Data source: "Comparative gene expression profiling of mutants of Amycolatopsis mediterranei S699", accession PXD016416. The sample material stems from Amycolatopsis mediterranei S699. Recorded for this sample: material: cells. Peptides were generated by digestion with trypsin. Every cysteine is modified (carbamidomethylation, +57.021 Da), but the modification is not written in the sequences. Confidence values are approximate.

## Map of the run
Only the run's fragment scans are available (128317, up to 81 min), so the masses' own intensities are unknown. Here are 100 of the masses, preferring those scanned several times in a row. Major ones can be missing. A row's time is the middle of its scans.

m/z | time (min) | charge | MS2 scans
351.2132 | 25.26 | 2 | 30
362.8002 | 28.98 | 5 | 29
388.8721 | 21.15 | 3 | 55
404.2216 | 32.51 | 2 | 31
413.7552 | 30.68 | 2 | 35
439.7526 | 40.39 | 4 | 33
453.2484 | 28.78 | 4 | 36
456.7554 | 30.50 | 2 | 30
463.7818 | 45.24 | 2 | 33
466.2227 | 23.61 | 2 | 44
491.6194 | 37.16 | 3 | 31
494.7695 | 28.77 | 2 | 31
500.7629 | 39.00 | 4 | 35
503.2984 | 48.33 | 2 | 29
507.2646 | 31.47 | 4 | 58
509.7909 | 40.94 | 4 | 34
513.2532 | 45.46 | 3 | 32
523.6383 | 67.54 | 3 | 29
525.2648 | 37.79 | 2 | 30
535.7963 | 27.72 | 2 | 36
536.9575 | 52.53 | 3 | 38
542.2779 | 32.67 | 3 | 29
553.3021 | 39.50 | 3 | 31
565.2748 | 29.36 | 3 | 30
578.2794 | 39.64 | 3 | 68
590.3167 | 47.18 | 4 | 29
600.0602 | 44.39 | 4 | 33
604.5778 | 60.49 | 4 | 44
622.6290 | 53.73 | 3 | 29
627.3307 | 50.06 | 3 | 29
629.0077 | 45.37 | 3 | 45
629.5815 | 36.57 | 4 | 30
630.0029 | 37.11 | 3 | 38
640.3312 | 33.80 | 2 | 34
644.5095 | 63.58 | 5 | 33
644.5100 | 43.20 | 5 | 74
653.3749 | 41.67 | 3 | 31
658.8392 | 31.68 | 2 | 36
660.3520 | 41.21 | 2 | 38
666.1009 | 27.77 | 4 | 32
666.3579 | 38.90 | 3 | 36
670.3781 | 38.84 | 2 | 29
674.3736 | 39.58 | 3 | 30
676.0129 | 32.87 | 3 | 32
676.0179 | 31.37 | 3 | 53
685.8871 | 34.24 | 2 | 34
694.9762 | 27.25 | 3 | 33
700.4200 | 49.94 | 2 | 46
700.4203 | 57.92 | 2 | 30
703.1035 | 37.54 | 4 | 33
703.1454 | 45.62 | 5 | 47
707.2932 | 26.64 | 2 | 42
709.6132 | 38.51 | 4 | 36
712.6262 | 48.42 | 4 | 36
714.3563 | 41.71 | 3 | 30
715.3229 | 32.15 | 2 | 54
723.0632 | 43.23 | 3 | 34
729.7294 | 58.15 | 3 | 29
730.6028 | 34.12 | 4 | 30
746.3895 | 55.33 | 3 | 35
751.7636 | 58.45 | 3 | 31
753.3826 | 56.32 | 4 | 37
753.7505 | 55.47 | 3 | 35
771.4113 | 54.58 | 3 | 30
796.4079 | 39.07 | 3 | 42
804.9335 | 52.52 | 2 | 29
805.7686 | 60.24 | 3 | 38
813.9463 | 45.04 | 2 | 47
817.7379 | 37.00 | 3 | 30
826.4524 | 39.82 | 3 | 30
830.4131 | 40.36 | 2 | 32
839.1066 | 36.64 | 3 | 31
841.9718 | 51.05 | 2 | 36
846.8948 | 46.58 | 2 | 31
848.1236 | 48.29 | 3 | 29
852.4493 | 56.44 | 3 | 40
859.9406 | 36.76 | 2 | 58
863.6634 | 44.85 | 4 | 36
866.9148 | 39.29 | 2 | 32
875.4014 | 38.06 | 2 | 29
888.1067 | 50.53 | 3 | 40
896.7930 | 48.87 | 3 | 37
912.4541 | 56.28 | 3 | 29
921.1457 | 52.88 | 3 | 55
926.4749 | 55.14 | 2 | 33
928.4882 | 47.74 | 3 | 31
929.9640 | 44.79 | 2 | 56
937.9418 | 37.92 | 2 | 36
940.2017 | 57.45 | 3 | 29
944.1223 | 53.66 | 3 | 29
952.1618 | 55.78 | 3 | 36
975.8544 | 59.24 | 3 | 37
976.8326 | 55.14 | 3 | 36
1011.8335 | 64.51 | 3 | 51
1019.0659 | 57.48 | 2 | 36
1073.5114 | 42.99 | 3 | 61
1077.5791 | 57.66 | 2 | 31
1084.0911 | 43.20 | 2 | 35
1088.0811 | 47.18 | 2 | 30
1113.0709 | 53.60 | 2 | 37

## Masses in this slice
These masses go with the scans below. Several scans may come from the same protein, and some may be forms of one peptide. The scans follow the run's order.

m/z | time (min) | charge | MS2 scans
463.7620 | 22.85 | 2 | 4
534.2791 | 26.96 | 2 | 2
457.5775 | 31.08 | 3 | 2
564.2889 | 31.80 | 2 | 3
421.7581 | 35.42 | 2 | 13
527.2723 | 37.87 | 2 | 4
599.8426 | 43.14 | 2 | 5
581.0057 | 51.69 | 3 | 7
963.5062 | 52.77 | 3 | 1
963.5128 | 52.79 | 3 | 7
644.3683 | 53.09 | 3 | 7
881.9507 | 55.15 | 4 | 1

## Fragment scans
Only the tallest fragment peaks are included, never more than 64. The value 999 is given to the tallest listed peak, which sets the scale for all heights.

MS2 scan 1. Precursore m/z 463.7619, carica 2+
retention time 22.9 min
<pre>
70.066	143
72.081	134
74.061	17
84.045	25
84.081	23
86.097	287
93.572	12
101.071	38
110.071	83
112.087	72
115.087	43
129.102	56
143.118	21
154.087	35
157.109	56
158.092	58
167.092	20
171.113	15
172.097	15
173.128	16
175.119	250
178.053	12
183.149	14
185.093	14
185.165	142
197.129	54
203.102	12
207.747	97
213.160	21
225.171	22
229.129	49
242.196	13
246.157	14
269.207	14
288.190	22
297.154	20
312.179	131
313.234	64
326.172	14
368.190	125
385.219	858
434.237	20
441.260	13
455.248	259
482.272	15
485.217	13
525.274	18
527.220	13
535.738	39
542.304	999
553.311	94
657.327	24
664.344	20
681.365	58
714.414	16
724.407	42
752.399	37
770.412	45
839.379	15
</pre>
Peak assignments:
- y(1), 175.12
- y(2), 246.16
- y(5), 542.30
- y(6), 657.33
- y(7), 770.41
- b(3), 385.22
- b(4), 482.27
- b(5), 553.31
- b(6), 681.37
- b(7), 752.40
- y(1)-H2O, 157.11
- y(1)-NH3, 158.09
- y(2)-NH3, 229.13
- y(5)-NH3, 525.27
- b(3)-NH3, 368.19
- b(6)-NH3, 664.34
- a(2), 242.20
- a(7), 724.41
- precursor-NH3^2, 455.25
- internal PAQ, 297.15
- internal LDP, 326.17
- immonium P, 70.07
- immonium Q-NH3, 84.05
- immonium L/I, 86.10
- immonium Q, 101.07
- immonium R-NH3, 112.09
Interpretation: RLDPAQAR - very high
From: Glycine/D-amino acid oxidase (RAM_10500, A0A9R0U7J6)

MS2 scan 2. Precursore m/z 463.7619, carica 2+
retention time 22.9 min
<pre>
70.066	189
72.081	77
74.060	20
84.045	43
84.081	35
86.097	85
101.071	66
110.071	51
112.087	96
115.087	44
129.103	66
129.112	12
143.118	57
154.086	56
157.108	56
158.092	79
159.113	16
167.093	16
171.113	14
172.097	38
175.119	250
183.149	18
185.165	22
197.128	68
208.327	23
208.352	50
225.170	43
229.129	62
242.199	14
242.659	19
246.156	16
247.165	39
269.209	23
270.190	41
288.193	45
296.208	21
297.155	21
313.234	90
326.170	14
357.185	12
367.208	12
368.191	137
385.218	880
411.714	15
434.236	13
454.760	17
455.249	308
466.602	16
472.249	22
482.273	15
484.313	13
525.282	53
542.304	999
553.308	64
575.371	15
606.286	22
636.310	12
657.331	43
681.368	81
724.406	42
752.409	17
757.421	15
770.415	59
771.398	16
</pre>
Same precursor as scan 1 and at about the same time. Shared peaks include that scan's b(5), b(6), b(7), y(1), y(2), y(5), y(6) and y(7).
Peak assignments:
- y(1), 175.12
- y(2), 246.16
- y(5), 542.30
- y(6), 657.33
- y(7), 770.42
- b(2), 270.19
- b(3), 385.22
- b(4), 482.27
- b(5), 553.31
- b(6), 681.37
- b(7), 752.41
- y(1)-H2O, 157.11
- y(1)-NH3, 158.09
- y(2)-NH3, 229.13
- y(3)-NH3, 357.19
- y(5)-NH3, 525.28
- b(3)-H2O, 367.21
- b(3)-NH3, 368.19
- a(1), 129.11
- a(2), 242.20
- a(7), 724.41
- precursor-H2O^2, 454.76
- precursor-NH3^2, 455.25
- internal PAQ, 297.16
- internal LDP, 326.17
- immonium P, 70.07
- immonium Q-NH3, 84.05
- immonium L/I, 86.10
- immonium Q, 101.07
- immonium R-NH3, 112.09
Interpretation: RLDPAQAR - very high
From: Glycine/D-amino acid oxidase (RAM_10500, A0A9R0U7J6)

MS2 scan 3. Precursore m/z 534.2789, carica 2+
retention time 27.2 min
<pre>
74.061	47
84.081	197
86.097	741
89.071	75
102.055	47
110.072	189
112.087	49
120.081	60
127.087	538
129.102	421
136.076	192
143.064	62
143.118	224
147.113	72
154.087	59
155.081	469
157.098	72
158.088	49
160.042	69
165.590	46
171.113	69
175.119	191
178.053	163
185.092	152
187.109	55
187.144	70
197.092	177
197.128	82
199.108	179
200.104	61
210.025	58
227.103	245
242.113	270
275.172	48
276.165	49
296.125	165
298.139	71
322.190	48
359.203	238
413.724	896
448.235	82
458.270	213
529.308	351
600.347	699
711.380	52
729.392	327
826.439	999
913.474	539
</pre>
Peak assignments:
- y(1), 175.12
- y(3), 359.20
- y(4), 458.27
- y(5), 529.31
- y(6), 600.35
- y(7), 729.39
- y(8), 826.44
- y(8)^2, 413.72
- y(9), 913.47
- b(2), 155.08
- b(3), 242.11
- y(7)-H2O, 711.38
- y(9)-H2O^2, 448.24
- a(2), 127.09
- internal AV-CO, 143.12
- internal PS-CO, 157.10
- internal AV, 171.11
- internal PS, 185.09
- internal VS, 187.11
- internal PE-CO, 199.11
- internal PE, 227.10
- internal PEA, 298.14
- immonium E, 102.06
- immonium R-NH3, 112.09
Interpretation: GPSPEAAVSPR - very high
From: Glycine/D-amino acid oxidase (RAM_10500, A0A9R0U7J6)

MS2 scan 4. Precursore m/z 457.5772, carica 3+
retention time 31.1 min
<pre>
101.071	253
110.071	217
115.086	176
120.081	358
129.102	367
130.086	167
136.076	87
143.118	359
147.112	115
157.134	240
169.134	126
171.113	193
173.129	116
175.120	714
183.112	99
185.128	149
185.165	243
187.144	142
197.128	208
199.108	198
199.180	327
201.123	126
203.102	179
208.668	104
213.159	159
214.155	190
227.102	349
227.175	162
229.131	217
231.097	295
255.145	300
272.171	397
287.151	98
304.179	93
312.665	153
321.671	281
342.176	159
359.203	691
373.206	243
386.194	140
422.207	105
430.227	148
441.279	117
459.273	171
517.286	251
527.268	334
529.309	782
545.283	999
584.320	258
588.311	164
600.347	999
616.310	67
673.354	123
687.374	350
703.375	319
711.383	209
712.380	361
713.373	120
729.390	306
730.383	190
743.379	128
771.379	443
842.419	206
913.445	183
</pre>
Compared with scan 3, the neutral mass is about 303.17 Da heavier. The peaks in common include that scan's y(1), y(3), y(5), y(6) and y(7). Moved by the same mass: scan 3's b(3) to 545.28 (b(5) here).
Peak assignments:
- y(1), 175.12
- y(2), 272.17
- y(3), 359.20
- y(5), 529.31
- y(6), 600.35
- y(7), 729.39
- b(2), 304.18
- b(5), 545.28
- b(6)^2, 321.67
- b(7), 771.38
- b(7)^2, 386.19
- b(8), 842.42
- b(9), 913.45
- y(2)-NH3, 255.15
- y(3)-NH3, 342.18
- y(7)-H2O, 711.38
- b(2)-NH3, 287.15
- b(5)-H2O, 527.27
- b(6)-H2O^2, 312.67
- a(5), 517.29
- a(7), 743.38
- internal AV-CO, 143.12
- internal AV, 171.11
- internal PE-CO, 199.11
- internal PE, 227.10
- immonium F, 120.08
Interpretation: FRGPSPEAAVSPR - very high
From: Glycine/D-amino acid oxidase (RAM_10500, A0A9R0U7J6)

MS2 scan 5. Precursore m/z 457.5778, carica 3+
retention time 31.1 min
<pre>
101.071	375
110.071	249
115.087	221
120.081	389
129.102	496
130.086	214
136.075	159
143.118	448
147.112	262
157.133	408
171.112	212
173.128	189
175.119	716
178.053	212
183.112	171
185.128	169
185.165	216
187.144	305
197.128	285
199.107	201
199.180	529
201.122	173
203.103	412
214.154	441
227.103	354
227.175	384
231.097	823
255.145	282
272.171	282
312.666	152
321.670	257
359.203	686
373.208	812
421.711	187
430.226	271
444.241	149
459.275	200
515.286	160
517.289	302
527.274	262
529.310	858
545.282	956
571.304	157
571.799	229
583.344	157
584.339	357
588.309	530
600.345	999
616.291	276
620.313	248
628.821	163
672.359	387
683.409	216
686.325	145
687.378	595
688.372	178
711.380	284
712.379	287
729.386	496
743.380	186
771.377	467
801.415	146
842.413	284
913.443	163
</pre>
The same precursor as scan 4 and at about the same time. The peaks in common include that scan's b(8), b(9), y(1), y(2), y(3), y(5), y(6) and y(7).
Peak assignments:
- y(1), 175.12
- y(2), 272.17
- y(3), 359.20
- y(5), 529.31
- y(6), 600.35
- y(7), 729.39
- b(5), 545.28
- b(6)^2, 321.67
- b(7), 771.38
- b(8), 842.41
- b(8)^2, 421.71
- b(9), 913.44
- y(2)-NH3, 255.15
- y(7)-H2O, 711.38
- b(5)-H2O, 527.27
- b(6)-H2O^2, 312.67
- a(5), 517.29
- a(7), 743.38
- immonium F, 120.08
Interpretation: FRGPSPEAAVSPR - very high
From: Glycine/D-amino acid oxidase (RAM_10500, A0A9R0U7J6)

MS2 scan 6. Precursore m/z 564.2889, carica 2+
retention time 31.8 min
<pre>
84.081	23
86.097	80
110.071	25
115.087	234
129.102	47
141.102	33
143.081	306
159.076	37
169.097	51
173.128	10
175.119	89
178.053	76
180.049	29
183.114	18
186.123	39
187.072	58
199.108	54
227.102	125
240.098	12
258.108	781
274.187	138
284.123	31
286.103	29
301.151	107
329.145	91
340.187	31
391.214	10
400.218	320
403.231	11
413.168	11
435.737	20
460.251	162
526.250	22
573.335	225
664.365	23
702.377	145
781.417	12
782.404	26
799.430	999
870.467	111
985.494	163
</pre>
Peak assignments:
- y(1), 175.12
- y(2), 274.19
- y(3), 403.23
- y(4), 460.25
- y(5), 573.34
- y(6), 702.38
- y(7), 799.43
- y(7)^2, 400.22
- y(8), 870.47
- y(8)^2, 435.74
- y(9), 985.49
- b(2), 143.08
- b(3), 258.11
- b(4), 329.15
- y(7)-H2O, 781.42
- y(7)-NH3, 782.40
- y(7)-H2O^2, 391.21
- b(3)-H2O, 240.10
- a(2), 115.09
- a(4), 301.15
- internal AP-CO, 141.10
- internal AD-CO, 159.08
- internal AP, 169.10
- internal AD, 187.07
- internal PE-CO, 199.11
- internal PE, 227.10
- internal DAP, 284.12
- internal PEI, 340.19
- internal DAPE, 413.17
- internal PEIGE, 526.25
- immonium L/I, 86.10
Interpretation: AADAPEIGEVR - very high
From: Glycine/D-amino acid oxidase (RAM_10500, A0A9R0U7J6)

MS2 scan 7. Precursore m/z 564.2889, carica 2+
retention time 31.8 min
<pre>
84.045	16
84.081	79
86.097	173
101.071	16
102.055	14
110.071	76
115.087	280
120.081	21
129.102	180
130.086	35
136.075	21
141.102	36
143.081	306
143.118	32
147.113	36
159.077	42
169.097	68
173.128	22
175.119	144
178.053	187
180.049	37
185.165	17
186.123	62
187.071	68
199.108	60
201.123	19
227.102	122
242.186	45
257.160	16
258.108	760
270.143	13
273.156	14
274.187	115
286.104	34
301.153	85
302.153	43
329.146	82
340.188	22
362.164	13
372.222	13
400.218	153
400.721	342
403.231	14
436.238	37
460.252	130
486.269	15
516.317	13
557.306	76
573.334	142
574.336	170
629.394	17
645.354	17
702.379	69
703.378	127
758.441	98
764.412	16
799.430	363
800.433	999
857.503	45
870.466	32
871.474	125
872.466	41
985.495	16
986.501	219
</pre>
The same precursor as scan 6 and at about the same time. The peaks in common include that scan's y(3), y(4), y(5), y(6), y(7), y(7)^2, y(8) and y(9).
Peak assignments:
- y(1), 175.12
- y(2), 274.19
- y(3), 403.23
- y(4), 460.25
- y(5), 573.33
- y(6), 702.38
- y(7), 799.43
- y(7)^2, 400.22
- y(8), 870.47
- y(9), 985.50
- b(2), 143.08
- b(3), 258.11
- b(4), 329.15
- y(2)-NH3, 257.16
- a(2), 115.09
- a(4), 301.15
- internal AP-CO, 141.10
- internal AD-CO, 159.08
- internal AP, 169.10
- internal AD, 187.07
- internal PE-CO, 199.11
- internal PE, 227.10
- internal PEI, 340.19
- immonium E-H2O, 84.05
- immonium L/I, 86.10
- immonium E, 102.06
Interpretation: AADAPEIGEVR - very high
From: Glycine/D-amino acid oxidase (RAM_10500, A0A9R0U7J6)

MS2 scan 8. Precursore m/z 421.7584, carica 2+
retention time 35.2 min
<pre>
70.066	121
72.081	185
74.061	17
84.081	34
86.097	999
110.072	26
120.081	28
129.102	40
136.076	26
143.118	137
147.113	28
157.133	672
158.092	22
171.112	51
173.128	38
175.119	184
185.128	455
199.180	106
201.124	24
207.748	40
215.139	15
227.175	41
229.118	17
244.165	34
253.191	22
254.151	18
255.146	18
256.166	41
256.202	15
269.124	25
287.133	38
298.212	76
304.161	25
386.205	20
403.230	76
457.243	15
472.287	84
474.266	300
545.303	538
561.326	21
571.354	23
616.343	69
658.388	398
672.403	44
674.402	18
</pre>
Peak assignments:
- y(1), 175.12
- y(2), 304.16
- y(3), 403.23
- y(4), 474.27
- y(5), 545.30
- y(6), 658.39
- b(2), 185.13
- b(3), 298.21
- y(1)-NH3, 158.09
- y(2)-NH3, 287.13
- y(3)-NH3, 386.21
- y(4)-NH3, 457.24
- a(2), 157.13
- internal AV-CO, 143.12
- internal AV, 171.11
- internal LL-CO, 199.18
- internal VE-CO, 201.12
- internal LL, 227.18
- internal VE, 229.12
- internal LAA, 256.17
- immonium V, 72.08
- immonium L/I, 86.10
Interpretation: ALLAAVER - very high
From: Glycine/D-amino acid oxidase (RAM_10500, A0A9R0U7J6)

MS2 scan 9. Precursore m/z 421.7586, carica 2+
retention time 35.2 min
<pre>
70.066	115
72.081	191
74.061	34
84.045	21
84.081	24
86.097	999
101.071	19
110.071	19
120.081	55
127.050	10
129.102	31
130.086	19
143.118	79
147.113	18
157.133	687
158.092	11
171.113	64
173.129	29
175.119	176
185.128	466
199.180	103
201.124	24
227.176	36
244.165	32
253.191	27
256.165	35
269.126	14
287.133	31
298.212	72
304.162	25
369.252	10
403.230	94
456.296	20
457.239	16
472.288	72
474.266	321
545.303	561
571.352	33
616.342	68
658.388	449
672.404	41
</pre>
The same precursor as scan 8 and at about the same time. The peaks in common include scan 8's b(2), b(3), y(1), y(2), y(3), y(4), y(5) and y(6).
Peak assignments:
- y(1), 175.12
- y(2), 304.16
- y(3), 403.23
- y(4), 474.27
- y(5), 545.30
- y(6), 658.39
- b(2), 185.13
- b(3), 298.21
- b(4), 369.25
- y(1)-NH3, 158.09
- y(2)-NH3, 287.13
- y(4)-NH3, 457.24
- a(2), 157.13
- internal AV-CO, 143.12
- internal AV, 171.11
- internal LL-CO, 199.18
- internal LL, 227.18
- internal LAA, 256.17
- immonium V, 72.08
- immonium E-H2O, 84.05
- immonium L/I, 86.10
Interpretation: ALLAAVER - very high
From: Glycine/D-amino acid oxidase (RAM_10500, A0A9R0U7J6)

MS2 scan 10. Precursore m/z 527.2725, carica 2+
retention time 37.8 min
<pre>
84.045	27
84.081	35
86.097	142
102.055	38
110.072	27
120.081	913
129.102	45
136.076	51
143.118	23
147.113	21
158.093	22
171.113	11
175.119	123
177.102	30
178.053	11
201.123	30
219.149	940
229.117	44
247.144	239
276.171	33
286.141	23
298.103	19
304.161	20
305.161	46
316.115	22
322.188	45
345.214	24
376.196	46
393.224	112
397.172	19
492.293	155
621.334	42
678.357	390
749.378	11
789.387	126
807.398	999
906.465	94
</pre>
Peak assignments:
- y(1), 175.12
- y(2), 322.19
- y(3), 393.22
- y(4), 492.29
- y(5), 621.33
- y(6), 678.36
- y(7), 807.40
- y(8), 906.47
- b(2), 247.14
- y(1)-NH3, 158.09
- y(2)-NH3, 305.16
- y(3)-NH3, 376.20
- y(7)-H2O, 789.39
- a(2), 219.15
- internal VA-CO, 143.12
- internal VA, 171.11
- internal VE-CO, 201.12
- internal VE, 229.12
- internal VEG, 286.14
- internal EGE-H2O, 298.10
- internal EGE, 316.12
- immonium E-H2O, 84.05
- immonium E, 102.06
- immonium F, 120.08
Interpretation: FVEGEVAFR - very high
From: Glycine/D-amino acid oxidase (RAM_10500, A0A9R0U7J6)

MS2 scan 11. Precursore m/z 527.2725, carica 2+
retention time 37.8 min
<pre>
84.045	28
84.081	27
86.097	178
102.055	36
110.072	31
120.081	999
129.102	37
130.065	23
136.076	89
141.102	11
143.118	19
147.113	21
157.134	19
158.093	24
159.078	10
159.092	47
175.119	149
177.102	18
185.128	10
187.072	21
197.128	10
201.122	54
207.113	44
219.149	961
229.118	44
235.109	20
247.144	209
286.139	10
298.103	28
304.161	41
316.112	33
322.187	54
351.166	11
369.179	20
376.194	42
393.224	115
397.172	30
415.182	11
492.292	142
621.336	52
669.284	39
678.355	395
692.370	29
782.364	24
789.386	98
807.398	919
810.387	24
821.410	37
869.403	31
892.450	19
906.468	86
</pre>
The same precursor as scan 10 and at about the same time. Shared peaks include scan 10's y(1), y(2), y(3), y(4), y(5), y(6), y(7) and y(8).
Peak assignments:
- y(1), 175.12
- y(2), 322.19
- y(3), 393.22
- y(4), 492.29
- y(5), 621.34
- y(6), 678.36
- y(7), 807.40
- y(8), 906.47
- b(2), 247.14
- y(1)-NH3, 158.09
- y(7)-H2O, 789.39
- a(2), 219.15
- internal EG-CO, 159.08
- internal EG, 187.07
- internal VE-CO, 201.12
- internal VE, 229.12
- internal VEG, 286.14
- internal EGE-H2O, 298.10
- internal EGE, 316.11
- internal VEGE, 415.18
- immonium E-H2O, 84.05
- immonium E, 102.06
- immonium F, 120.08
Interpretation: FVEGEVAFR - very high
From: Glycine/D-amino acid oxidase (RAM_10500, A0A9R0U7J6)

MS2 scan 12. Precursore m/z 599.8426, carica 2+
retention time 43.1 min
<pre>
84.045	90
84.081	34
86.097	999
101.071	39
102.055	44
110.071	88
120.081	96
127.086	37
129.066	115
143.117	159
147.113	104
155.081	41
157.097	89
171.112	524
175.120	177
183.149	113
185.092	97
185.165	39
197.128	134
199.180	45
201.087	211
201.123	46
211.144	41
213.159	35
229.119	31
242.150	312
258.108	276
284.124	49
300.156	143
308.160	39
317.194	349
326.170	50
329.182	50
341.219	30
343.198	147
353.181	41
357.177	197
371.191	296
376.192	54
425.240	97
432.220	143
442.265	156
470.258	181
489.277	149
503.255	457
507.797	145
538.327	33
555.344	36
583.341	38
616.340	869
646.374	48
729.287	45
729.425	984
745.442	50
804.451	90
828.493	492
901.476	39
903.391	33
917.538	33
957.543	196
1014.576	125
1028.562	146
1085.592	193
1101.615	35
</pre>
Peak assignments:
- y(1), 175.12
- y(3), 317.19
- y(4), 432.22
- y(5), 503.26
- y(6), 616.34
- y(7), 729.43
- y(8), 828.49
- y(9), 957.54
- y(10), 1028.56
- y(11), 1085.59
- b(2), 171.11
- b(3), 242.15
- b(4), 371.19
- b(5), 470.26
- b(6), 583.34
- y(6)-NH3^2, 300.16
- b(4)-H2O, 353.18
- a(2), 143.12
- a(4), 343.20
- a(5), 442.27
- internal GA-CO, 101.07
- internal GA, 129.07
- internal VI-CO, 185.17
- internal AE, 201.09
- internal EV-CO, 201.12
- internal VI, 213.16
- internal EV, 229.12
- internal GAE, 258.11
- internal GAEV, 357.18
- immonium E-H2O, 84.05
- immonium L/I, 86.10
- immonium E, 102.06
Interpretation: LGAEVILADAAR - very high
From: Glycine/D-amino acid oxidase (RAM_10500, A0A9R0U7J6)

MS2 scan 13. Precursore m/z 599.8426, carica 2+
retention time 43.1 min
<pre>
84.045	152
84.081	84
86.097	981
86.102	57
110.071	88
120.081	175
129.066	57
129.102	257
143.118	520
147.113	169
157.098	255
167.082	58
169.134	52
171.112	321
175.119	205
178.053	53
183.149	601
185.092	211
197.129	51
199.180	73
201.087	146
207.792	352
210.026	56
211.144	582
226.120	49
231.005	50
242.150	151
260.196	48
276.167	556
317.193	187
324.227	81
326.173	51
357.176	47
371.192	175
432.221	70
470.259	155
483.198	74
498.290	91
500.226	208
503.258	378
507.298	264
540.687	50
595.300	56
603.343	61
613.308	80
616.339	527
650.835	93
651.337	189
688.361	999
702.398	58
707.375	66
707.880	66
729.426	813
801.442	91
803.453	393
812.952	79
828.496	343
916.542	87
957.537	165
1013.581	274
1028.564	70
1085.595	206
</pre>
The same precursor as scan 12 and at about the same time. The peaks in common include scan 12's y(4), y(5), y(6), y(7), y(8), y(9), y(10) and y(11).
Peak assignments:
- y(1), 175.12
- y(3), 317.19
- y(4), 432.22
- y(5), 503.26
- y(6), 616.34
- y(7), 729.43
- y(8), 828.50
- y(9), 957.54
- y(10), 1028.56
- y(11), 1085.60
- b(2), 171.11
- b(3), 242.15
- b(4), 371.19
- b(5), 470.26
- a(2), 143.12
- internal GA, 129.07
- internal AE, 201.09
- internal GAEV, 357.18
- immonium E-H2O, 84.05
- immonium L/I, 86.10
Interpretation: LGAEVILADAAR - very high
From: Glycine/D-amino acid oxidase (RAM_10500, A0A9R0U7J6)

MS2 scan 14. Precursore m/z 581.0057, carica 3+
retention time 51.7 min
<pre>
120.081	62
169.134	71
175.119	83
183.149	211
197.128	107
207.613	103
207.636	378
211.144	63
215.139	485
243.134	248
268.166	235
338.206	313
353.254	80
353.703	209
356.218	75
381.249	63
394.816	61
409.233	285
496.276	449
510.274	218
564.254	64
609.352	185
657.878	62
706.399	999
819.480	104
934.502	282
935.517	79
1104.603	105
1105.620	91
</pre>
Peak assignments:
- y(1), 175.12
- y(3), 409.23
- y(4), 510.27
- y(5), 609.35
- y(6), 706.40
- y(6)^2, 353.70
- y(7), 819.48
- y(8), 934.50
- y(10), 1104.60
- y(12)^2, 657.88
- b(2), 243.13
- b(3), 356.22
- b(3)-H2O, 338.21
- a(2), 215.14
- internal PV-CO, 169.13
- internal PL-CO, 183.15
- internal PV, 197.13
- internal PL, 211.14
- internal PLG, 268.17
- internal PLGI, 381.25
- internal PLGID, 496.28
Interpretation: ELLAPLGIDLPVTPHR - very high
From: Glycine/D-amino acid oxidase (RAM_10500, A0A9R0U7J6)

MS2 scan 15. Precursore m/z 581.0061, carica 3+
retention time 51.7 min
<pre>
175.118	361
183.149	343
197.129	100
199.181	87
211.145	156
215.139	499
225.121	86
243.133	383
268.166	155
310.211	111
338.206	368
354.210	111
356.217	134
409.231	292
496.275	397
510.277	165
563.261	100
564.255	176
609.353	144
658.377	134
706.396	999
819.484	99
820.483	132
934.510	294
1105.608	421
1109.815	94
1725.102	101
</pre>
The same precursor as scan 14 and at about the same time. The peaks in common include that scan's b(2), b(3), y(1), y(3), y(4), y(6), y(7) and y(8).
Peak assignments:
- y(1), 175.12
- y(3), 409.23
- y(4), 510.28
- y(6), 706.40
- y(7), 819.48
- y(8), 934.51
- b(2), 243.13
- b(3), 356.22
- b(2)-H2O, 225.12
- b(3)-H2O, 338.21
- a(2), 215.14
- internal PL-CO, 183.15
- internal PV, 197.13
- internal PL, 211.15
- internal PLG, 268.17
- internal LPV, 310.21
- internal PLGID, 496.28
Interpretation: ELLAPLGIDLPVTPHR - very high
From: Glycine/D-amino acid oxidase (RAM_10500, A0A9R0U7J6)

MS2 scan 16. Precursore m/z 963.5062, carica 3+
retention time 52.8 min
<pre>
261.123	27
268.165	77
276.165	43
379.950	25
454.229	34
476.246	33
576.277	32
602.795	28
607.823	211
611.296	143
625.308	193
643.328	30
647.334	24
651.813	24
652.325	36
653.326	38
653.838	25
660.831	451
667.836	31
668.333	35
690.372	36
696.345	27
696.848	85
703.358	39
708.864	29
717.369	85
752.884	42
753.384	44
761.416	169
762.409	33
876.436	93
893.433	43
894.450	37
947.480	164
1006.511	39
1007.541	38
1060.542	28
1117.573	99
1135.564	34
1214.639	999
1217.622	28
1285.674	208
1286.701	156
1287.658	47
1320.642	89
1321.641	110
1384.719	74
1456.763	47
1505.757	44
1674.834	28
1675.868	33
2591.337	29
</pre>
Peak assignments:
- y(2), 276.17
- y(4), 476.25
- y(6), 690.37
- y(7), 761.42
- y(8), 876.44
- y(9), 947.48
- y(10), 1060.54
- y(11), 1117.57
- y(12), 1214.64
- y(12)^2, 607.82
- y(13), 1285.67
- y(13)^2, 643.33
- y(14), 1384.72
- b(9), 893.43
- b(10), 1006.51
- b(11), 1135.56
- b(12)^2, 625.31
- b(13), 1320.64
- b(13)^2, 660.83
- b(14)^2, 717.37
- b(15)^2, 752.88
- b(7)-H2O, 647.33
- b(13)-H2O^2, 651.81
- b(13)-NH3^2, 652.33
- b(14)-NH3^2, 708.86
- internal VAP, 268.17
- internal PGLAD, 454.23
- b(15)^2 13C, 753.38
- b(13) 13C, 1321.64
Interpretation: VTAAGQHEVLENALAVAPGLADATLAETR - very high
From: Glycine/D-amino acid oxidase (RAM_10500, A0A9R0U7J6)

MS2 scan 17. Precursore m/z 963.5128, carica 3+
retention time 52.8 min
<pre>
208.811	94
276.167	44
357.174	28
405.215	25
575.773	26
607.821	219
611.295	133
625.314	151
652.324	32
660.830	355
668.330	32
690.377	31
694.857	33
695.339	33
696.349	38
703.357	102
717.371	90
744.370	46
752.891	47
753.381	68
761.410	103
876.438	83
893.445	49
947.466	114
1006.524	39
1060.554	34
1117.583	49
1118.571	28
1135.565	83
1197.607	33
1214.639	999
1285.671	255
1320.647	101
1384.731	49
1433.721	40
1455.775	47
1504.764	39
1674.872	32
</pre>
The same precursor as scan 16 and at about the same time. The peaks in common include scan 16's y(8), y(9), y(10), y(11), y(12), y(12)^2, y(13) and y(14).
Peak assignments:
- y(2), 276.17
- y(3), 405.22
- y(6), 690.38
- y(7), 761.41
- y(8), 876.44
- y(9), 947.47
- y(10), 1060.55
- y(11), 1117.58
- y(12), 1214.64
- y(12)^2, 607.82
- y(13), 1285.67
- y(14), 1384.73
- y(15), 1455.78
- b(9), 893.45
- b(10), 1006.52
- b(11), 1135.57
- b(12)^2, 625.31
- b(13), 1320.65
- b(13)^2, 660.83
- b(14), 1433.72
- b(14)^2, 717.37
- b(15), 1504.76
- b(15)^2, 752.89
- b(17), 1674.87
- y(12)-NH3, 1197.61
- b(13)-NH3^2, 652.32
- b(15)-NH3^2, 744.37
- internal LEN, 357.17
Interpretation: VTAAGQHEVLENALAVAPGLADATLAETR - very high
From: Glycine/D-amino acid oxidase (RAM_10500, A0A9R0U7J6)

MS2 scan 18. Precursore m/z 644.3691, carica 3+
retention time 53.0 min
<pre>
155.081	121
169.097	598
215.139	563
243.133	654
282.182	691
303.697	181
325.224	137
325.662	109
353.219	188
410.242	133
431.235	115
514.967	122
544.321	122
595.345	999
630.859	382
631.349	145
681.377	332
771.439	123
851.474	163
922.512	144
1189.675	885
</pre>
Peak assignments:
- y(5), 431.24
- y(6), 544.32
- y(7), 681.38
- y(9), 851.47
- y(10), 922.51
- y(13), 1189.68
- y(13)^2, 595.35
- y(14)^2, 630.86
- y(17)^2, 771.44
- b(2), 243.13
- a(2), 215.14
- internal PG, 155.08
- internal PA, 169.10
- internal PAL, 282.18
- internal PALA, 353.22
Interpretation: ELFPALAPGLAAVHLAGAGR - high
From: Glycine/D-amino acid oxidase (RAM_10500, A0A9R0U7J6)

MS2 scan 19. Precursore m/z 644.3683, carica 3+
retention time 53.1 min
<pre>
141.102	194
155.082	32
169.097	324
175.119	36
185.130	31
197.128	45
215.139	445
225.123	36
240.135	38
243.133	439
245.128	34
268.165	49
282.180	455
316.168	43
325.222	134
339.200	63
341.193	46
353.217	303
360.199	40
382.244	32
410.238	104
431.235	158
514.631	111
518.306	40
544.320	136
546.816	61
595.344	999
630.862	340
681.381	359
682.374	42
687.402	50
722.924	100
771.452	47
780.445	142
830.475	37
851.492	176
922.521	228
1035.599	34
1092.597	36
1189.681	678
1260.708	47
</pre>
Same precursor as scan 18 and at about the same time. Recurring here: scan 18's y(6), y(7), y(9), y(10), y(13), y(13)^2, y(14)^2 and y(17)^2.
Peak assignments:
- y(1), 175.12
- y(4), 360.20
- y(5), 431.24
- y(6), 544.32
- y(7), 681.38
- y(7)^2, 341.19
- y(8), 780.45
- y(9), 851.49
- y(10), 922.52
- y(11), 1035.60
- y(11)^2, 518.31
- y(12)^2, 546.82
- y(13), 1189.68
- y(13)^2, 595.34
- y(14), 1260.71
- y(14)^2, 630.86
- y(15)^2, 687.40
- y(16)^2, 722.92
- y(17)^2, 771.45
- y(17)^3, 514.63
- b(2), 243.13
- b(2)-H2O, 225.12
- a(2), 215.14
- internal PA-CO, 141.10
- internal PG, 155.08
- internal PA, 169.10
- internal AL, 185.13
- internal FP, 245.13
- internal PGL, 268.17
- internal PAL, 282.18
- internal LAPG, 339.20
- internal PALA, 353.22
- internal PGLAA, 410.24
Interpretation: ELFPALAPGLAAVHLAGAGR - very high
From: Glycine/D-amino acid oxidase (RAM_10500, A0A9R0U7J6)

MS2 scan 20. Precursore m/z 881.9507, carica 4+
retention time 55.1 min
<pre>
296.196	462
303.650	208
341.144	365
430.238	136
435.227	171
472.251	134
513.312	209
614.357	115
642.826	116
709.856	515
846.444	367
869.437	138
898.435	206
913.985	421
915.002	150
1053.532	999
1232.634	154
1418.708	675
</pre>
Peak assignments:
- y(14), 1418.71
- y(14)^2, 709.86
- y(18)^2, 913.99
- b(8), 898.44
- b(20)^2, 1053.53
- internal PVV, 296.20
Interpretation: GQISHFDLPGTDTAAWPVVLPGSSHYLLAFGGGR isolated at M+1 - low
From: Glycine/D-amino acid oxidase (RAM_10500, A0A9R0U7J6), if the peptide is right

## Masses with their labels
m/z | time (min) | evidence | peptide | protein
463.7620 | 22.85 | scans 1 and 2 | RLDPAQAR | Glycine/D-amino acid oxidase (A0A9R0U7J6)
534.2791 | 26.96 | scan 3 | GPSPEAAVSPR | Glycine/D-amino acid oxidase (A0A9R0U7J6)
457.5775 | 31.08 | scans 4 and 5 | FRGPSPEAAVSPR | Glycine/D-amino acid oxidase (A0A9R0U7J6)
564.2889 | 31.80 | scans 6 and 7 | AADAPEIGEVR | Glycine/D-amino acid oxidase (A0A9R0U7J6)
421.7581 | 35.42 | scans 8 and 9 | ALLAAVER | Glycine/D-amino acid oxidase (A0A9R0U7J6)
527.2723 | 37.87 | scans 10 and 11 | FVEGEVAFR | Glycine/D-amino acid oxidase (A0A9R0U7J6)
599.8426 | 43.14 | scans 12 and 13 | LGAEVILADAAR | Glycine/D-amino acid oxidase (A0A9R0U7J6)
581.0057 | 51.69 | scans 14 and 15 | ELLAPLGIDLPVTPHR | Glycine/D-amino acid oxidase (A0A9R0U7J6)
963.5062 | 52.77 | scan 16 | VTAAGQHEVLENALAVAPGLADATLAETR | Glycine/D-amino acid oxidase (A0A9R0U7J6)
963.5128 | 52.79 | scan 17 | VTAAGQHEVLENALAVAPGLADATLAETR | Glycine/D-amino acid oxidase (A0A9R0U7J6)
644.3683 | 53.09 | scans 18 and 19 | ELFPALAPGLAAVHLAGAGR | Glycine/D-amino acid oxidase (A0A9R0U7J6)
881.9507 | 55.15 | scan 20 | GQISHFDLPGTDTAAWPVVLPGSSHYLLAFGGGR isolated at M+1 (uncertain) | Glycine/D-amino acid oxidase (A0A9R0U7J6), if the peptide is right

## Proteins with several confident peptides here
- Scans 1, 2, 3, 4, 5, 6, 7, 8, 9, 10, 11, 12, 13, 14, 15, 16, 17, 18 and 19: 10 peptides of Glycine/D-amino acid oxidase (RAM_10500, A0A9R0U7J6). These scans cover residues 20-31, 103-141, 150-157, 162-170, 197-212, 263-291 and 354-366 of its 366 residues. Scan 20 may belong here too.